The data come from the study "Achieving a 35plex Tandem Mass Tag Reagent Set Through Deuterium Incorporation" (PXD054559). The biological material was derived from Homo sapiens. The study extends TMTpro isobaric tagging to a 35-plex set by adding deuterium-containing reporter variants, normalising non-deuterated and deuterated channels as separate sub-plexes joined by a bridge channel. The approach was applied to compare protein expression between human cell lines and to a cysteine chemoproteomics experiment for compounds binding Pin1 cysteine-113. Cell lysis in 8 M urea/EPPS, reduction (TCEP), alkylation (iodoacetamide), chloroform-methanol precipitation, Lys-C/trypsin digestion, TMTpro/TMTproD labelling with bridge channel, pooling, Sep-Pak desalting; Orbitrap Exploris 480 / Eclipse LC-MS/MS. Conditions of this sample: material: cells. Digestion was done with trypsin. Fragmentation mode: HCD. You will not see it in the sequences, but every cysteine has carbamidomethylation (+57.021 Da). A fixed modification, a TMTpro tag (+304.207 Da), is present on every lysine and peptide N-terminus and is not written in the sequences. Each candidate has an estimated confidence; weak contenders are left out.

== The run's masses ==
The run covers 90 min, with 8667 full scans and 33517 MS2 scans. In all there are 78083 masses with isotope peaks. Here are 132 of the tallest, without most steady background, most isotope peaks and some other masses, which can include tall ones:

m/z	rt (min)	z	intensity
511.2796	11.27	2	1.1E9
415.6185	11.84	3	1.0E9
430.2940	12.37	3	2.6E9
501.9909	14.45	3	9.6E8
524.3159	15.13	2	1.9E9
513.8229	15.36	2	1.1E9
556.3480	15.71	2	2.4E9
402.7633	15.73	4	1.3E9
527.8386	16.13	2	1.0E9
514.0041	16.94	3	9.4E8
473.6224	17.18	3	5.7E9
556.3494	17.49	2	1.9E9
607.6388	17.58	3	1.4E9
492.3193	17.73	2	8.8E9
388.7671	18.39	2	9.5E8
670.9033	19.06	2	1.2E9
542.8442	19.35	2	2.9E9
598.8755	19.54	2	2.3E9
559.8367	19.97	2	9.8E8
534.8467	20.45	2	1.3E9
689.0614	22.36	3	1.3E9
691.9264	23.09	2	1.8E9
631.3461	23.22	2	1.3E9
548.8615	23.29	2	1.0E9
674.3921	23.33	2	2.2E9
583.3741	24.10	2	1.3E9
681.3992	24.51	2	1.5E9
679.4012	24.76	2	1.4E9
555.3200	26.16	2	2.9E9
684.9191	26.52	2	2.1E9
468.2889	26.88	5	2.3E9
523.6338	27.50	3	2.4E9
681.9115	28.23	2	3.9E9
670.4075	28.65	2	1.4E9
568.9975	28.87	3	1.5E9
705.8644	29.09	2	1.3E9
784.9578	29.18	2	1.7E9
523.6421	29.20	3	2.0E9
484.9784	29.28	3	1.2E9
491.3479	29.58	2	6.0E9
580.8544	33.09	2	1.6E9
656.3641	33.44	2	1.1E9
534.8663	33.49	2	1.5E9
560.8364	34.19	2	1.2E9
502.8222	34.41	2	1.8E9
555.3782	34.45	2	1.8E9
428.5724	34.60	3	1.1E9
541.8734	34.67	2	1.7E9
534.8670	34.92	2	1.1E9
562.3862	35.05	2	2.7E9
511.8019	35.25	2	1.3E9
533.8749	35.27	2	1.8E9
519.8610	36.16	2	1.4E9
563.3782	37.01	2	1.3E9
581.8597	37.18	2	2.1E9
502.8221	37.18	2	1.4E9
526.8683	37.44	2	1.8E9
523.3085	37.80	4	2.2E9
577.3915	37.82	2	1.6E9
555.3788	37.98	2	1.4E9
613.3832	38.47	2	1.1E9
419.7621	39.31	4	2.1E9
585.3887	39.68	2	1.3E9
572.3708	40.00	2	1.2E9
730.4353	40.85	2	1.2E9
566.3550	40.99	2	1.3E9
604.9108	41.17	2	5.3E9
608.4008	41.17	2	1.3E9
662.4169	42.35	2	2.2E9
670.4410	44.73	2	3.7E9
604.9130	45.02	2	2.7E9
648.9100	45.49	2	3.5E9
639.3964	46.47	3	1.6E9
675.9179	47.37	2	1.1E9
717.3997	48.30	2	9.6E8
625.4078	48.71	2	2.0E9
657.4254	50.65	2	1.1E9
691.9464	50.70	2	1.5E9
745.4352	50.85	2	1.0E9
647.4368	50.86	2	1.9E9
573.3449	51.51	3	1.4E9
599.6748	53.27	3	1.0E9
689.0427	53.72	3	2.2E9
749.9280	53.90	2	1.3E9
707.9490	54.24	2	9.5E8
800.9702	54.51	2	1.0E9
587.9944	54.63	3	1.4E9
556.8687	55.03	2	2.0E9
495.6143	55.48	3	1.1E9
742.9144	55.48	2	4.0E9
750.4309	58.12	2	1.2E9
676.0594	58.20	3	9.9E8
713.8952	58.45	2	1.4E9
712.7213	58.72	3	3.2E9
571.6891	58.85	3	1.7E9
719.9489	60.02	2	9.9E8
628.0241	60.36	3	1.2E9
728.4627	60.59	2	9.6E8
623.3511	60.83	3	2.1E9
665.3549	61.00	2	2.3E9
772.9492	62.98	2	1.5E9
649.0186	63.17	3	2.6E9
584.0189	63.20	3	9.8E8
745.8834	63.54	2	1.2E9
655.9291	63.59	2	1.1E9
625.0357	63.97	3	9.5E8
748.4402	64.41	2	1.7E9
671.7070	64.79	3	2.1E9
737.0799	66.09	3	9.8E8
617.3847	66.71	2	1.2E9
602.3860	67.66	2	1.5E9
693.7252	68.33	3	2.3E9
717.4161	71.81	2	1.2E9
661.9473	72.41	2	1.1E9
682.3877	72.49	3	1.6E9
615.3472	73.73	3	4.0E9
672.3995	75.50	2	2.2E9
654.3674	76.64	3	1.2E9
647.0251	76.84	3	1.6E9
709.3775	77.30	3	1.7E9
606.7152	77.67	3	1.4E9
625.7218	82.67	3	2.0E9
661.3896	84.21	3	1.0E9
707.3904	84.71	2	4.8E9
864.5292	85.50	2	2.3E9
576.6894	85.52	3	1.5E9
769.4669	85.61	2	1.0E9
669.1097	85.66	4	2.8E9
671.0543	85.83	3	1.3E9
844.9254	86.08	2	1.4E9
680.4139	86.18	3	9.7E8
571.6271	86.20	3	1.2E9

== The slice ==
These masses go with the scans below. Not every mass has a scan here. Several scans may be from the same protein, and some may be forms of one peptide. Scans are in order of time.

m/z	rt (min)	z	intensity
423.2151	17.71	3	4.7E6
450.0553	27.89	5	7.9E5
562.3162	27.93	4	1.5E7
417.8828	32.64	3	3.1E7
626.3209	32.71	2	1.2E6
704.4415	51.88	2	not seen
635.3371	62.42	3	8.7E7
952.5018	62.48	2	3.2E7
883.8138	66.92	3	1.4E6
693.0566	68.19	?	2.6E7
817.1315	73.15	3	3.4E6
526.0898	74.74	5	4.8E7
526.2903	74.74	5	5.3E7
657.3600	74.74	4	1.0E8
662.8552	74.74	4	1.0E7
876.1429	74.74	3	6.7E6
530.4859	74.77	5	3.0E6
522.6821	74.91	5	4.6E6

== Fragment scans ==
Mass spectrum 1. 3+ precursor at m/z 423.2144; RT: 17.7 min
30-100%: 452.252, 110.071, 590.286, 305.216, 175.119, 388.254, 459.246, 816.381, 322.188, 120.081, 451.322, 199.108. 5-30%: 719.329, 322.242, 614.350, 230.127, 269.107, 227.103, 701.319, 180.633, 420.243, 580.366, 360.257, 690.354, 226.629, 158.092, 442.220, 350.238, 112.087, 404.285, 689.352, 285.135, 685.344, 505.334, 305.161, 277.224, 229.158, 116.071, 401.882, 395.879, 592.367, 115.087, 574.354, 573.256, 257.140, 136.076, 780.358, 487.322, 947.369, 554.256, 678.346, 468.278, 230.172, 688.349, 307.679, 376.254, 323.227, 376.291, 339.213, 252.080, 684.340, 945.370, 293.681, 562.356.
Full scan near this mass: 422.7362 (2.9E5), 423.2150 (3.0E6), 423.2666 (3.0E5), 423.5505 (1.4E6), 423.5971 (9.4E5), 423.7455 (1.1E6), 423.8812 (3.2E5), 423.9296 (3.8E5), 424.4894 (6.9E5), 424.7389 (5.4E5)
Peak labels:
m/z 175.12: y1
m/z 322.19: y2
m/z 459.25: y3
m/z 230.13: y3^2
m/z 590.29: y4
m/z 719.33: y5
m/z 816.38: y6
m/z 452.25: b1
m/z 678.35: b3
m/z 158.09: y1-NH3
m/z 305.16: y2-NH3
m/z 442.22: y3-NH3
m/z 573.26: y4-NH3
m/z 701.32: y5-H2O
m/z 614.35: b3-CH4SO
m/z 401.88: parent-CH4SO^3
m/z 199.11: int PE-CO
m/z 227.10: int PE
m/z 257.14: int HF-CO
m/z 269.11: int MH
m/z 285.14: int HF
m/z 110.07: Imm-H
m/z 112.09: Imm-R-NH3
m/z 120.08: Imm-F
m/z 305.22: cleaved tag
ID: M[+15.9949]PEMHFR
Conf.: confident
Also possible: none in contention
Source protein: Neuroblast differentiation-associated protein AHNAK (AHNAK, Q09666)

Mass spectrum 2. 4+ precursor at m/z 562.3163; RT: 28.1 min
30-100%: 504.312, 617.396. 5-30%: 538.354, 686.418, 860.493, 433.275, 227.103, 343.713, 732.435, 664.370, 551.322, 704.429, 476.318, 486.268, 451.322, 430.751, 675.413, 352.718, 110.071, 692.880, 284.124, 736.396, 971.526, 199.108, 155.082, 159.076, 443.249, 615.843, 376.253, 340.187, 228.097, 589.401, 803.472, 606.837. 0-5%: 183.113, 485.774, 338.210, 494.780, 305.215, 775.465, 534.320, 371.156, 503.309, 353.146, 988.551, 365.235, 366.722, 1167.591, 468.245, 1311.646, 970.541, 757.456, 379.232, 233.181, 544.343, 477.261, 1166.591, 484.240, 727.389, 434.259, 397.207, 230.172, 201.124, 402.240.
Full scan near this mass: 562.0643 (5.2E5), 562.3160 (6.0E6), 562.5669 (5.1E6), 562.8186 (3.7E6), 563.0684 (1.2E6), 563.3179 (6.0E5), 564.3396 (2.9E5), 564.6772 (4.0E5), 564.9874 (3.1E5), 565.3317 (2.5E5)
Peak labels:
m/z 451.32: y1
m/z 538.35: y2
m/z 675.41: y3
m/z 338.21: y3^2
m/z 732.44: y4
m/z 366.72: y4^2
m/z 803.47: y5
m/z 402.24: y5^2
m/z 860.49: y6
m/z 430.75: y6^2
m/z 988.55: y7
m/z 494.78: y7^2
m/z 551.32: y8^2
m/z 615.84: y9^2
m/z 664.37: y10^2
m/z 443.25: y10^3
m/z 692.88: y11^2
m/z 736.40: y12^2
m/z 376.25: b1
m/z 433.28: b2
m/z 504.31: b3
m/z 617.40: b4
m/z 704.43: b5
m/z 775.47: b6
m/z 970.54: y7-H2O
m/z 971.53: y7-NH3
m/z 485.77: y7-H2O^2
m/z 486.27: y7-NH3^2
m/z 606.84: y9-H2O^2
m/z 727.39: y12-H2O^2
m/z 686.42: b5-H2O
m/z 757.46: b6-H2O
m/z 476.32: a3
m/z 589.40: a4
m/z 155.08: int GP
m/z 159.08: int SA
m/z 183.11: int IS-H2O
m/z 199.11: int PE-CO
m/z 201.12: int IS
m/z 227.10: int PE
m/z 284.12: int GPE
m/z 340.19: int PEL
m/z 371.16: int SGPE
m/z 397.21: int GPEL
m/z 468.25: int PELQ
m/z 110.07: Imm-H
m/z 305.22: cleaved tag
ID: AGAISASGPELQGAGHSK
Conf.: confident
Also possible: none in contention
Source protein: Neuroblast differentiation-associated protein AHNAK (AHNAK, Q09666)

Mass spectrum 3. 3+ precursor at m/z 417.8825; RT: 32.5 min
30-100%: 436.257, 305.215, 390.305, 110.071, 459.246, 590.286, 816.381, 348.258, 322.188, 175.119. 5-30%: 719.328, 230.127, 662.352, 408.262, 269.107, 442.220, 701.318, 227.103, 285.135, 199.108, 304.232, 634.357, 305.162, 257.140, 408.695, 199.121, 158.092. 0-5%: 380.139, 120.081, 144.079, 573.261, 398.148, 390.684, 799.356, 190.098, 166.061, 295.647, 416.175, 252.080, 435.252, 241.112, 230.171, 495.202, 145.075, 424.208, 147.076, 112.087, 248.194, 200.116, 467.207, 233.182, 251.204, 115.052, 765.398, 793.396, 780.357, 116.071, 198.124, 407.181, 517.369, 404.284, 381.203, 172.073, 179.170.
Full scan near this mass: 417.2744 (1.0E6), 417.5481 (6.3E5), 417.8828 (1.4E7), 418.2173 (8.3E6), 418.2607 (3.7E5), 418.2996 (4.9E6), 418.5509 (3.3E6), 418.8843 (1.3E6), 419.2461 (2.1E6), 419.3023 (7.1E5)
Compared with scan 1, the neutral mass is about 16.00 Da lighter. Shared peaks include that scan's y1, y2, y3, y3^2, y4, y5 and y6. Shifted by that mass: scan 1's b1 to 436.26, b3 to 662.35.
Peak labels:
m/z 175.12: y1
m/z 322.19: y2
m/z 459.25: y3
m/z 230.13: y3^2
m/z 590.29: y4
m/z 295.65: y4^2
m/z 719.33: y5
m/z 816.38: y6
m/z 408.70: y6^2
m/z 436.26: b1
m/z 662.35: b3
m/z 793.40: b4
m/z 158.09: y1-NH3
m/z 305.16: y2-NH3
m/z 442.22: y3-NH3
m/z 573.26: y4-NH3
m/z 701.32: y5-H2O
m/z 799.36: y6-NH3
m/z 408.26: a1
m/z 634.36: a3
m/z 765.40: a4
m/z 199.11: int PE-CO
m/z 227.10: int PE
m/z 241.11: int MH-CO
m/z 257.14: int HF-CO
m/z 269.11: int MH
m/z 285.14: int HF
m/z 380.14: int EMH-H2O
m/z 398.15: int EMH
m/z 416.18: int MHF
m/z 495.20: int PEMH
m/z 110.07: Imm-H
m/z 112.09: Imm-R-NH3
m/z 120.08: Imm-F
m/z 305.22: cleaved tag
ID: MPEMHFR
Conf.: confident
Also possible: none in contention
Source protein: Neuroblast differentiation-associated protein AHNAK (AHNAK, Q09666)

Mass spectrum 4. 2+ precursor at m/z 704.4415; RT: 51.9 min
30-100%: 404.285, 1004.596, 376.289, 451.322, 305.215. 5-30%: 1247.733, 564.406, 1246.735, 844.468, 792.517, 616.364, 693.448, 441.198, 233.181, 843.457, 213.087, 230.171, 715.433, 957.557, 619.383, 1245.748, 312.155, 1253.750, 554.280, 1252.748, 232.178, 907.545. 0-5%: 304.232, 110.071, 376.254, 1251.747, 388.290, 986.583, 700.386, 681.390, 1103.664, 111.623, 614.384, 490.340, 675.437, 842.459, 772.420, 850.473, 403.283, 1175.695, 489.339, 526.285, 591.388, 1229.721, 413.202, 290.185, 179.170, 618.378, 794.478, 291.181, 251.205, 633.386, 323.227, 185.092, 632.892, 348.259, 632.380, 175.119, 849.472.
Peak labels:
m/z 451.32: y1
m/z 564.41: y2
m/z 693.45: y3
m/z 792.52: y4
m/z 907.55: y5
m/z 1004.60: y6
m/z 404.29: b1
m/z 616.36: b3
m/z 715.43: b4
m/z 844.47: b5
m/z 957.56: b6
m/z 675.44: y3-H2O
m/z 986.58: y6-H2O
m/z 376.29: a1
m/z 185.09: int PD-CO
m/z 213.09: int PD
m/z 312.16: int PDV
m/z 441.20: int PDVE
m/z 554.28: int PDVEL
m/z 305.22: cleaved tag
ID: VPDVELK
Conf.: tentative
Also possible: VPDVEIK, tentative
The I/L forms fit the peaks equally well.
Source protein: Neuroblast differentiation-associated protein AHNAK (AHNAK, Q09666)

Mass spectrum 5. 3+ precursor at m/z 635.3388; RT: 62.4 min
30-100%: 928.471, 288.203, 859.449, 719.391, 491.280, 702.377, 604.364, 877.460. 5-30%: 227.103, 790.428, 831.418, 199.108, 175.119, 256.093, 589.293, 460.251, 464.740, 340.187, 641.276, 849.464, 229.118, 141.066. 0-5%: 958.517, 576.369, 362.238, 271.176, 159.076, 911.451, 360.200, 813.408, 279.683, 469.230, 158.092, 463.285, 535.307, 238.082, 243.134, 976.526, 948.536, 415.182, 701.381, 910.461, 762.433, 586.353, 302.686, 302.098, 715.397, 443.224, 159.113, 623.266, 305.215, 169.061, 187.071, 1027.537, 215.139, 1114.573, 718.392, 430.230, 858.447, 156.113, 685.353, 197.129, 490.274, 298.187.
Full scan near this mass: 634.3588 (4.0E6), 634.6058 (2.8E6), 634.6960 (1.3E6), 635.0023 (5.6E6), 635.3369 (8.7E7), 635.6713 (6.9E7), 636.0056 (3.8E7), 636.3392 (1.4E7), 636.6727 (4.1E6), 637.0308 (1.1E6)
Peak labels:
m/z 175.12: y1
m/z 288.20: y2
m/z 460.25: y4
m/z 589.29: y5
m/z 702.38: y6
m/z 831.42: y7
m/z 928.47: y8
m/z 464.74: y8^2
m/z 1027.54: y9
m/z 1114.57: y10
m/z 362.24: b1
m/z 491.28: b2
m/z 604.36: b3
m/z 719.39: b4
m/z 790.43: b5
m/z 877.46: b6
m/z 976.53: b7
m/z 158.09: y1-NH3
m/z 271.18: y2-NH3
m/z 443.22: y4-NH3
m/z 685.35: y6-NH3
m/z 813.41: y7-H2O
m/z 910.46: y8-H2O
m/z 911.45: y8-NH3
m/z 586.35: b3-H2O
m/z 701.38: b4-H2O
m/z 859.45: b6-H2O
m/z 958.52: b7-H2O
m/z 463.29: a2
m/z 576.37: a3
m/z 762.43: a5
m/z 849.46: a6
m/z 948.54: a7
m/z 141.07: int AS-H2O
m/z 159.08: int AS
m/z 187.07: int DA
m/z 197.13: int VP
m/z 199.11: int PE-CO
m/z 215.14: int EI-CO
m/z 227.10: int PE
m/z 229.12: int ID
m/z 243.13: int EI
m/z 302.10: int EGD
m/z 340.19: int PEL
m/z 415.18: int LEGD
m/z 469.23: int PELE
m/z 641.28: int PELEGD
m/z 305.22: cleaved tag
ID: GEIDASVPELEGDLR
Conf.: confident
Also possible: none in contention
Source protein: Neuroblast differentiation-associated protein AHNAK (AHNAK, Q09666)

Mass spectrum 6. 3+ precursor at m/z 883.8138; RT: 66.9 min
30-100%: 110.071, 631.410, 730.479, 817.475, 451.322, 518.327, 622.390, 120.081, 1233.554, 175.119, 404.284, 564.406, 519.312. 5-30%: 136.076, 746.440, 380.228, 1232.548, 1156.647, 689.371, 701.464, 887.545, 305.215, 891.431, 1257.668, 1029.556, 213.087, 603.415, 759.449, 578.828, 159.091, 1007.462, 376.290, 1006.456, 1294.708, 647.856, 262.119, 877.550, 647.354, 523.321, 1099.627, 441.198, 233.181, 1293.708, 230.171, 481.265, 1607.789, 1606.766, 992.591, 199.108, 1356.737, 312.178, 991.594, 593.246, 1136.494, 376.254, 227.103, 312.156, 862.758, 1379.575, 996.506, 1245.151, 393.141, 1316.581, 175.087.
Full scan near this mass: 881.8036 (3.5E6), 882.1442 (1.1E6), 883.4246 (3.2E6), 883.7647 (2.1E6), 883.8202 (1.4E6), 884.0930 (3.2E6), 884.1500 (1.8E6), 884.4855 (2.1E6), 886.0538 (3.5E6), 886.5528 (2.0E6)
Peak labels:
m/z 451.32: y1
m/z 564.41: y2
m/z 701.46: y3
m/z 887.55: y4
m/z 1099.63: y6
m/z 1156.65: y7
m/z 578.83: y7^2
m/z 1293.71: y8
m/z 647.35: y8^2
m/z 404.28: b1
m/z 519.31: b2
m/z 746.44: b4
m/z 817.48: b5
m/z 1029.56: b7
m/z 1257.67: b9
m/z 1356.74: b10
m/z 376.29: a1
m/z 312.16: int PDV
m/z 441.20: int PDVE
m/z 110.07: Imm-H
m/z 159.09: Imm-W
m/z 305.22: cleaved tag
m/z 647.86: y8^2 isotope
m/z 1294.71: y8 isotope
ID: VDINAPDVEVHGPDWHLK
Conf.: confident
Also possible: none in contention
Source protein: Neuroblast differentiation-associated protein AHNAK (AHNAK, Q09666)
Likely also present: VNIVFNYDM[+15.9949]PEDSDTYLHR (3+), giving y1 175.12, y2 312.18, b2 518.33, b3 631.41, y5 689.37, b4 730.48, b5 877.55, y7 891.43, b6 991.59, y8 1006.46

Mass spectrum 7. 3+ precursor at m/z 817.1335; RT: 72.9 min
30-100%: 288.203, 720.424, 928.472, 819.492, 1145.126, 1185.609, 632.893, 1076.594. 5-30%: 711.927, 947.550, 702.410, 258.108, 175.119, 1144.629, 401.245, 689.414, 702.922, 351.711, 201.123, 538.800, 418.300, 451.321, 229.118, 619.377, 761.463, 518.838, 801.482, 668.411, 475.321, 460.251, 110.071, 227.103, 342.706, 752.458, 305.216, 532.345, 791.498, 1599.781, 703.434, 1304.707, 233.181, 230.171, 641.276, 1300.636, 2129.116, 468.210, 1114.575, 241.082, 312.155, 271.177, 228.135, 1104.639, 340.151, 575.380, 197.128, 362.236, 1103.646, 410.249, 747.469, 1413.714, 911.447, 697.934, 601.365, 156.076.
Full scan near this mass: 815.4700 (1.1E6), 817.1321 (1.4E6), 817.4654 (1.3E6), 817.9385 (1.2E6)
Compared with scan 5, the neutral mass is about 545.38 Da heavier. Shared peaks include scan 5's y1, y2, y4, y8 and y10.
Peak labels:
m/z 175.12: y1
m/z 288.20: y2
m/z 460.25: y4
m/z 928.47: y8
m/z 1114.58: y10
m/z 1185.61: y11
m/z 1300.64: y12
m/z 1413.71: y13
m/z 1599.78: y15
m/z 418.30: b1
m/z 518.84: b4^2
m/z 575.38: b5^2
m/z 632.89: b6^2
m/z 668.41: b7^2
m/z 711.93: b8^2
m/z 761.46: b9^2
m/z 271.18: y2-NH3
m/z 911.45: y8-NH3
m/z 702.92: b8-H2O^2
m/z 752.46: b9-H2O^2
m/z 801.48: b10-NH3^2
m/z 197.13: int VP
m/z 201.12: int ID-CO
m/z 227.10: int PE
m/z 229.12: int ID
m/z 601.37: int KGE-H2O
m/z 619.38: int KGE
m/z 641.28: int PELEGD
m/z 305.22: cleaved tag
ID: LKGEIDASVPELEGDLR
Conf.: confident
Also possible: none in contention
Source protein: Neuroblast differentiation-associated protein AHNAK (AHNAK, Q09666)

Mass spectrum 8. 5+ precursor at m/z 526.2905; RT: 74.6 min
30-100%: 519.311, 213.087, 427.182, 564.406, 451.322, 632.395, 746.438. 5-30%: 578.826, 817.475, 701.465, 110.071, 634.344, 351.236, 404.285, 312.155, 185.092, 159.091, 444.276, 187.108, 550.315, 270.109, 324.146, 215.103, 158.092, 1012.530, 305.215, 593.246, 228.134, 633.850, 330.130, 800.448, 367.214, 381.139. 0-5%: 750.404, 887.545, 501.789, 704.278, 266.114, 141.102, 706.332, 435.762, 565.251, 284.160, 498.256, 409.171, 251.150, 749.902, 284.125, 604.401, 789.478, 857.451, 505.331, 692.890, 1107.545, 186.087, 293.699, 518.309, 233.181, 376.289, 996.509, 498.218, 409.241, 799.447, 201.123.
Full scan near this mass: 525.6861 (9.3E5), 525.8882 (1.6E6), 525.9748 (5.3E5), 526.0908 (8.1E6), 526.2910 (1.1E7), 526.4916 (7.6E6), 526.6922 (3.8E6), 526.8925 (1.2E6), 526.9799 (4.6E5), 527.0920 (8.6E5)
Peak labels:
m/z 451.32: y1
m/z 564.41: y2
m/z 701.47: y3
m/z 351.24: y3^2
m/z 887.55: y4
m/z 444.28: y4^2
m/z 501.79: y5^2
m/z 550.32: y6^2
m/z 367.21: y6^3
m/z 578.83: y7^2
m/z 749.90: y10^2
m/z 404.29: b1
m/z 519.31: b2
m/z 632.40: b3
m/z 746.44: b4
m/z 817.48: b5
m/z 435.76: y4-NH3^2
m/z 633.85: y8-H2O^2
m/z 634.34: y8-NH3^2
m/z 800.45: b5-NH3
m/z 1012.53: b7-NH3
m/z 376.29: a1
m/z 604.40: a3
m/z 789.48: a5
m/z 158.09: int NA-CO
m/z 185.09: int PD-CO
m/z 186.09: int NA
m/z 187.11: int DV-CO
m/z 213.09: int PD
m/z 215.10: int DV
m/z 228.13: int IN
m/z 251.15: int HL
m/z 270.11: int GPD
m/z 284.13: int APD
m/z 312.16: int PDV
m/z 324.15: int WH
m/z 330.13: int DVD
m/z 427.18: int PDVD
m/z 110.07: Imm-H
m/z 159.09: Imm-W
m/z 305.22: cleaved tag
m/z 750.40: y10^2 isotope
ID: VDINAPDVDVQGPDWHLK with an M+1 precursor
Conf.: confident
Also possible: none in contention
Source protein: Neuroblast differentiation-associated protein AHNAK (AHNAK, Q09666)

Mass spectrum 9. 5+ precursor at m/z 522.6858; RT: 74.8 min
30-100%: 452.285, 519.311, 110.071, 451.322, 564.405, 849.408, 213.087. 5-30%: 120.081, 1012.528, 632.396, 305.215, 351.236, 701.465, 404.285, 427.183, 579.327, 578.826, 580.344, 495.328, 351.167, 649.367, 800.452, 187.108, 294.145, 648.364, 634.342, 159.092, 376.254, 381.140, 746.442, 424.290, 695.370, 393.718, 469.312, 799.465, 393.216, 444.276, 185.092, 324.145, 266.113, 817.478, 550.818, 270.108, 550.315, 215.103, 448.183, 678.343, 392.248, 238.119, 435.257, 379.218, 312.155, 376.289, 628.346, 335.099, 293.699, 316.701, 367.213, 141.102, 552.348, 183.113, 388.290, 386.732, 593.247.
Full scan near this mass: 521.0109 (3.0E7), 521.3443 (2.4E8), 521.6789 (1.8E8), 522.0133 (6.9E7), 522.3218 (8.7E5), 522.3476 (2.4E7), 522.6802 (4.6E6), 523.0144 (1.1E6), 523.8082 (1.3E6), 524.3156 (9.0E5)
Peak labels: -
ID: no peptide assigned

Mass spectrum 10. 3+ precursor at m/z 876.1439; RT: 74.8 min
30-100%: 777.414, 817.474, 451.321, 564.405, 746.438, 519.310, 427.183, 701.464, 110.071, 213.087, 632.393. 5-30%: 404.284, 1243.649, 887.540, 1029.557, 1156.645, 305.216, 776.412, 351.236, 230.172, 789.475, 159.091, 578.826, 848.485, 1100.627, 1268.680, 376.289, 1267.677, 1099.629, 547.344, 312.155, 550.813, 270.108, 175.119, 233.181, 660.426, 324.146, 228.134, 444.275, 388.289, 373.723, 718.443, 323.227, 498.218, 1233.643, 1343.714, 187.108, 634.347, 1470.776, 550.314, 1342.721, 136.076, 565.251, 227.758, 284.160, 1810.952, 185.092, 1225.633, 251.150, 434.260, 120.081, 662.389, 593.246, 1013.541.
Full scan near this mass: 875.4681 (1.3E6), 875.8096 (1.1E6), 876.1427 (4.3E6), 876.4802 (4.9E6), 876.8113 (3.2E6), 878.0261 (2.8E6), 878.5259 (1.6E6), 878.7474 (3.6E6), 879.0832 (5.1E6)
Peak labels:
m/z 451.32: y1
m/z 564.41: y2
m/z 701.46: y3
m/z 351.24: y3^2
m/z 887.54: y4
m/z 444.28: y4^2
m/z 1099.63: y6
m/z 550.31: y6^2
m/z 1156.65: y7
m/z 578.83: y7^2
m/z 404.28: b1
m/z 519.31: b2
m/z 632.39: b3
m/z 746.44: b4
m/z 817.47: b5
m/z 1029.56: b7
m/z 1243.65: b9
m/z 1342.72: b10
m/z 1470.78: b11
m/z 1267.68: y8-NH3
m/z 634.35: y8-NH3^2
m/z 1225.63: b9-H2O
m/z 376.29: a1
m/z 718.44: a4
m/z 789.48: a5
m/z 185.09: int PD-CO
m/z 213.09: int PD
m/z 228.13: int IN
m/z 251.15: int HL
m/z 270.11: int GPD
m/z 312.16: int PDV
m/z 324.15: int WH
m/z 427.18: int PDVD
m/z 110.07: Imm-H
m/z 159.09: Imm-W
m/z 305.22: cleaved tag
m/z 1100.63: y6 isotope
m/z 1268.68: y8-NH3 isotope
m/z 1343.71: b10 isotope
ID: VDINAPDVDVQGPDWHLK
Conf.: confident
Also possible: none in contention
Source protein: Neuroblast differentiation-associated protein AHNAK (AHNAK, Q09666)

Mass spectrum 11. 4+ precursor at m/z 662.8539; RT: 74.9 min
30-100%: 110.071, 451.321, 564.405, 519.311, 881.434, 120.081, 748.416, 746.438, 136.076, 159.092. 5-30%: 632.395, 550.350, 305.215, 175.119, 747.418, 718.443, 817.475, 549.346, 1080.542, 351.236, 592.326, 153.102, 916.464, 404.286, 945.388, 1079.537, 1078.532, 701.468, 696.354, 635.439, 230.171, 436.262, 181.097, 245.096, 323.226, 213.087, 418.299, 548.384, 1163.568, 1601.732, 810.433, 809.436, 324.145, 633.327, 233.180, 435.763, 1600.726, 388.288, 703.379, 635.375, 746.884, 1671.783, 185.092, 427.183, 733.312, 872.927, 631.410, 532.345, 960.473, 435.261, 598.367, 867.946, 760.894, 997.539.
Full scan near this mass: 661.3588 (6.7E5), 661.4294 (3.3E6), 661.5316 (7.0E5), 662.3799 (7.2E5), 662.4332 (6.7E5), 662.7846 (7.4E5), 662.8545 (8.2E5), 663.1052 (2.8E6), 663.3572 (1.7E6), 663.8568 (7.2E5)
Relative to scan 10, the neutral mass is about 21.98 Da heavier. Shared peaks include that scan's b2, b3, b4, b5, y1, y2, y3 and y3^2.
Peak labels:
m/z 451.32: y1
m/z 564.41: y2
m/z 701.47: y3
m/z 351.24: y3^2
m/z 760.89: y10^2
m/z 810.43: y11^2
m/z 867.95: y12^2
m/z 916.46: y13^2
m/z 404.29: b1
m/z 519.31: b2
m/z 632.40: b3
m/z 746.44: b4
m/z 817.48: b5
m/z 435.76: y4-NH3^2
m/z 718.44: a4
m/z 185.09: int PD-CO
m/z 213.09: int PD
m/z 324.15: int WH
m/z 110.07: Imm-H
m/z 159.09: Imm-W
m/z 305.22: cleaved tag
ID: VDINAPDVDVQGPDWHLK plus a sodium ion in place of a proton (+21.982 Da), site not determined
Conf.: fairly confident
Also possible: none in contention
Source protein: Neuroblast differentiation-associated protein AHNAK (AHNAK, Q09666)

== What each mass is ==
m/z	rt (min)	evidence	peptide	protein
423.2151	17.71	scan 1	M[+15.9949]PEMHFR	AHNAK
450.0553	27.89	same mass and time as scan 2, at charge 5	AGAISASGPELQGAGHSK	AHNAK
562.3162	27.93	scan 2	AGAISASGPELQGAGHSK	AHNAK
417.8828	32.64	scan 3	MPEMHFR	AHNAK
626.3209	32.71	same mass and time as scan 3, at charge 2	MPEMHFR	AHNAK
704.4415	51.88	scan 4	VPDVELK (I or L uncertain)	AHNAK
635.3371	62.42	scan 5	GEIDASVPELEGDLR	AHNAK
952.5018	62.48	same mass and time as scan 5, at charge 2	GEIDASVPELEGDLR	AHNAK
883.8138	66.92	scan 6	VDINAPDVEVHGPDWHLK	AHNAK
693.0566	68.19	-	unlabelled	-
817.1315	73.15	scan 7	LKGEIDASVPELEGDLR	AHNAK
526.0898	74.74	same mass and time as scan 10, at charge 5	VDINAPDVDVQGPDWHLK	AHNAK
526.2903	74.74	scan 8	VDINAPDVDVQGPDWHLK with an M+1 precursor	AHNAK
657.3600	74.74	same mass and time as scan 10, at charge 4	VDINAPDVDVQGPDWHLK	AHNAK
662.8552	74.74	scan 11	VDINAPDVDVQGPDWHLK plus a sodium ion in place of a proton (+21.982 Da), site not determined	AHNAK
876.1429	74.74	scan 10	VDINAPDVDVQGPDWHLK	AHNAK
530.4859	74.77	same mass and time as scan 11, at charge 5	VDINAPDVDVQGPDWHLK, carrying a sodium ion in place of a proton (+21.982 Da) at an undetermined site	AHNAK
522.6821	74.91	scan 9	unlabelled	-

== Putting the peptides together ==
- Scans 1, 2, 3, 4, 5, 6, 7, 8, 10 and 11: 7 peptides of Neuroblast differentiation-associated protein AHNAK (AHNAK, Q09666). These scans cover residues 226-243, 849-855, 1057-1063, 1492-1509, 1795-1811 and 3132-3149 of its 5890 residues.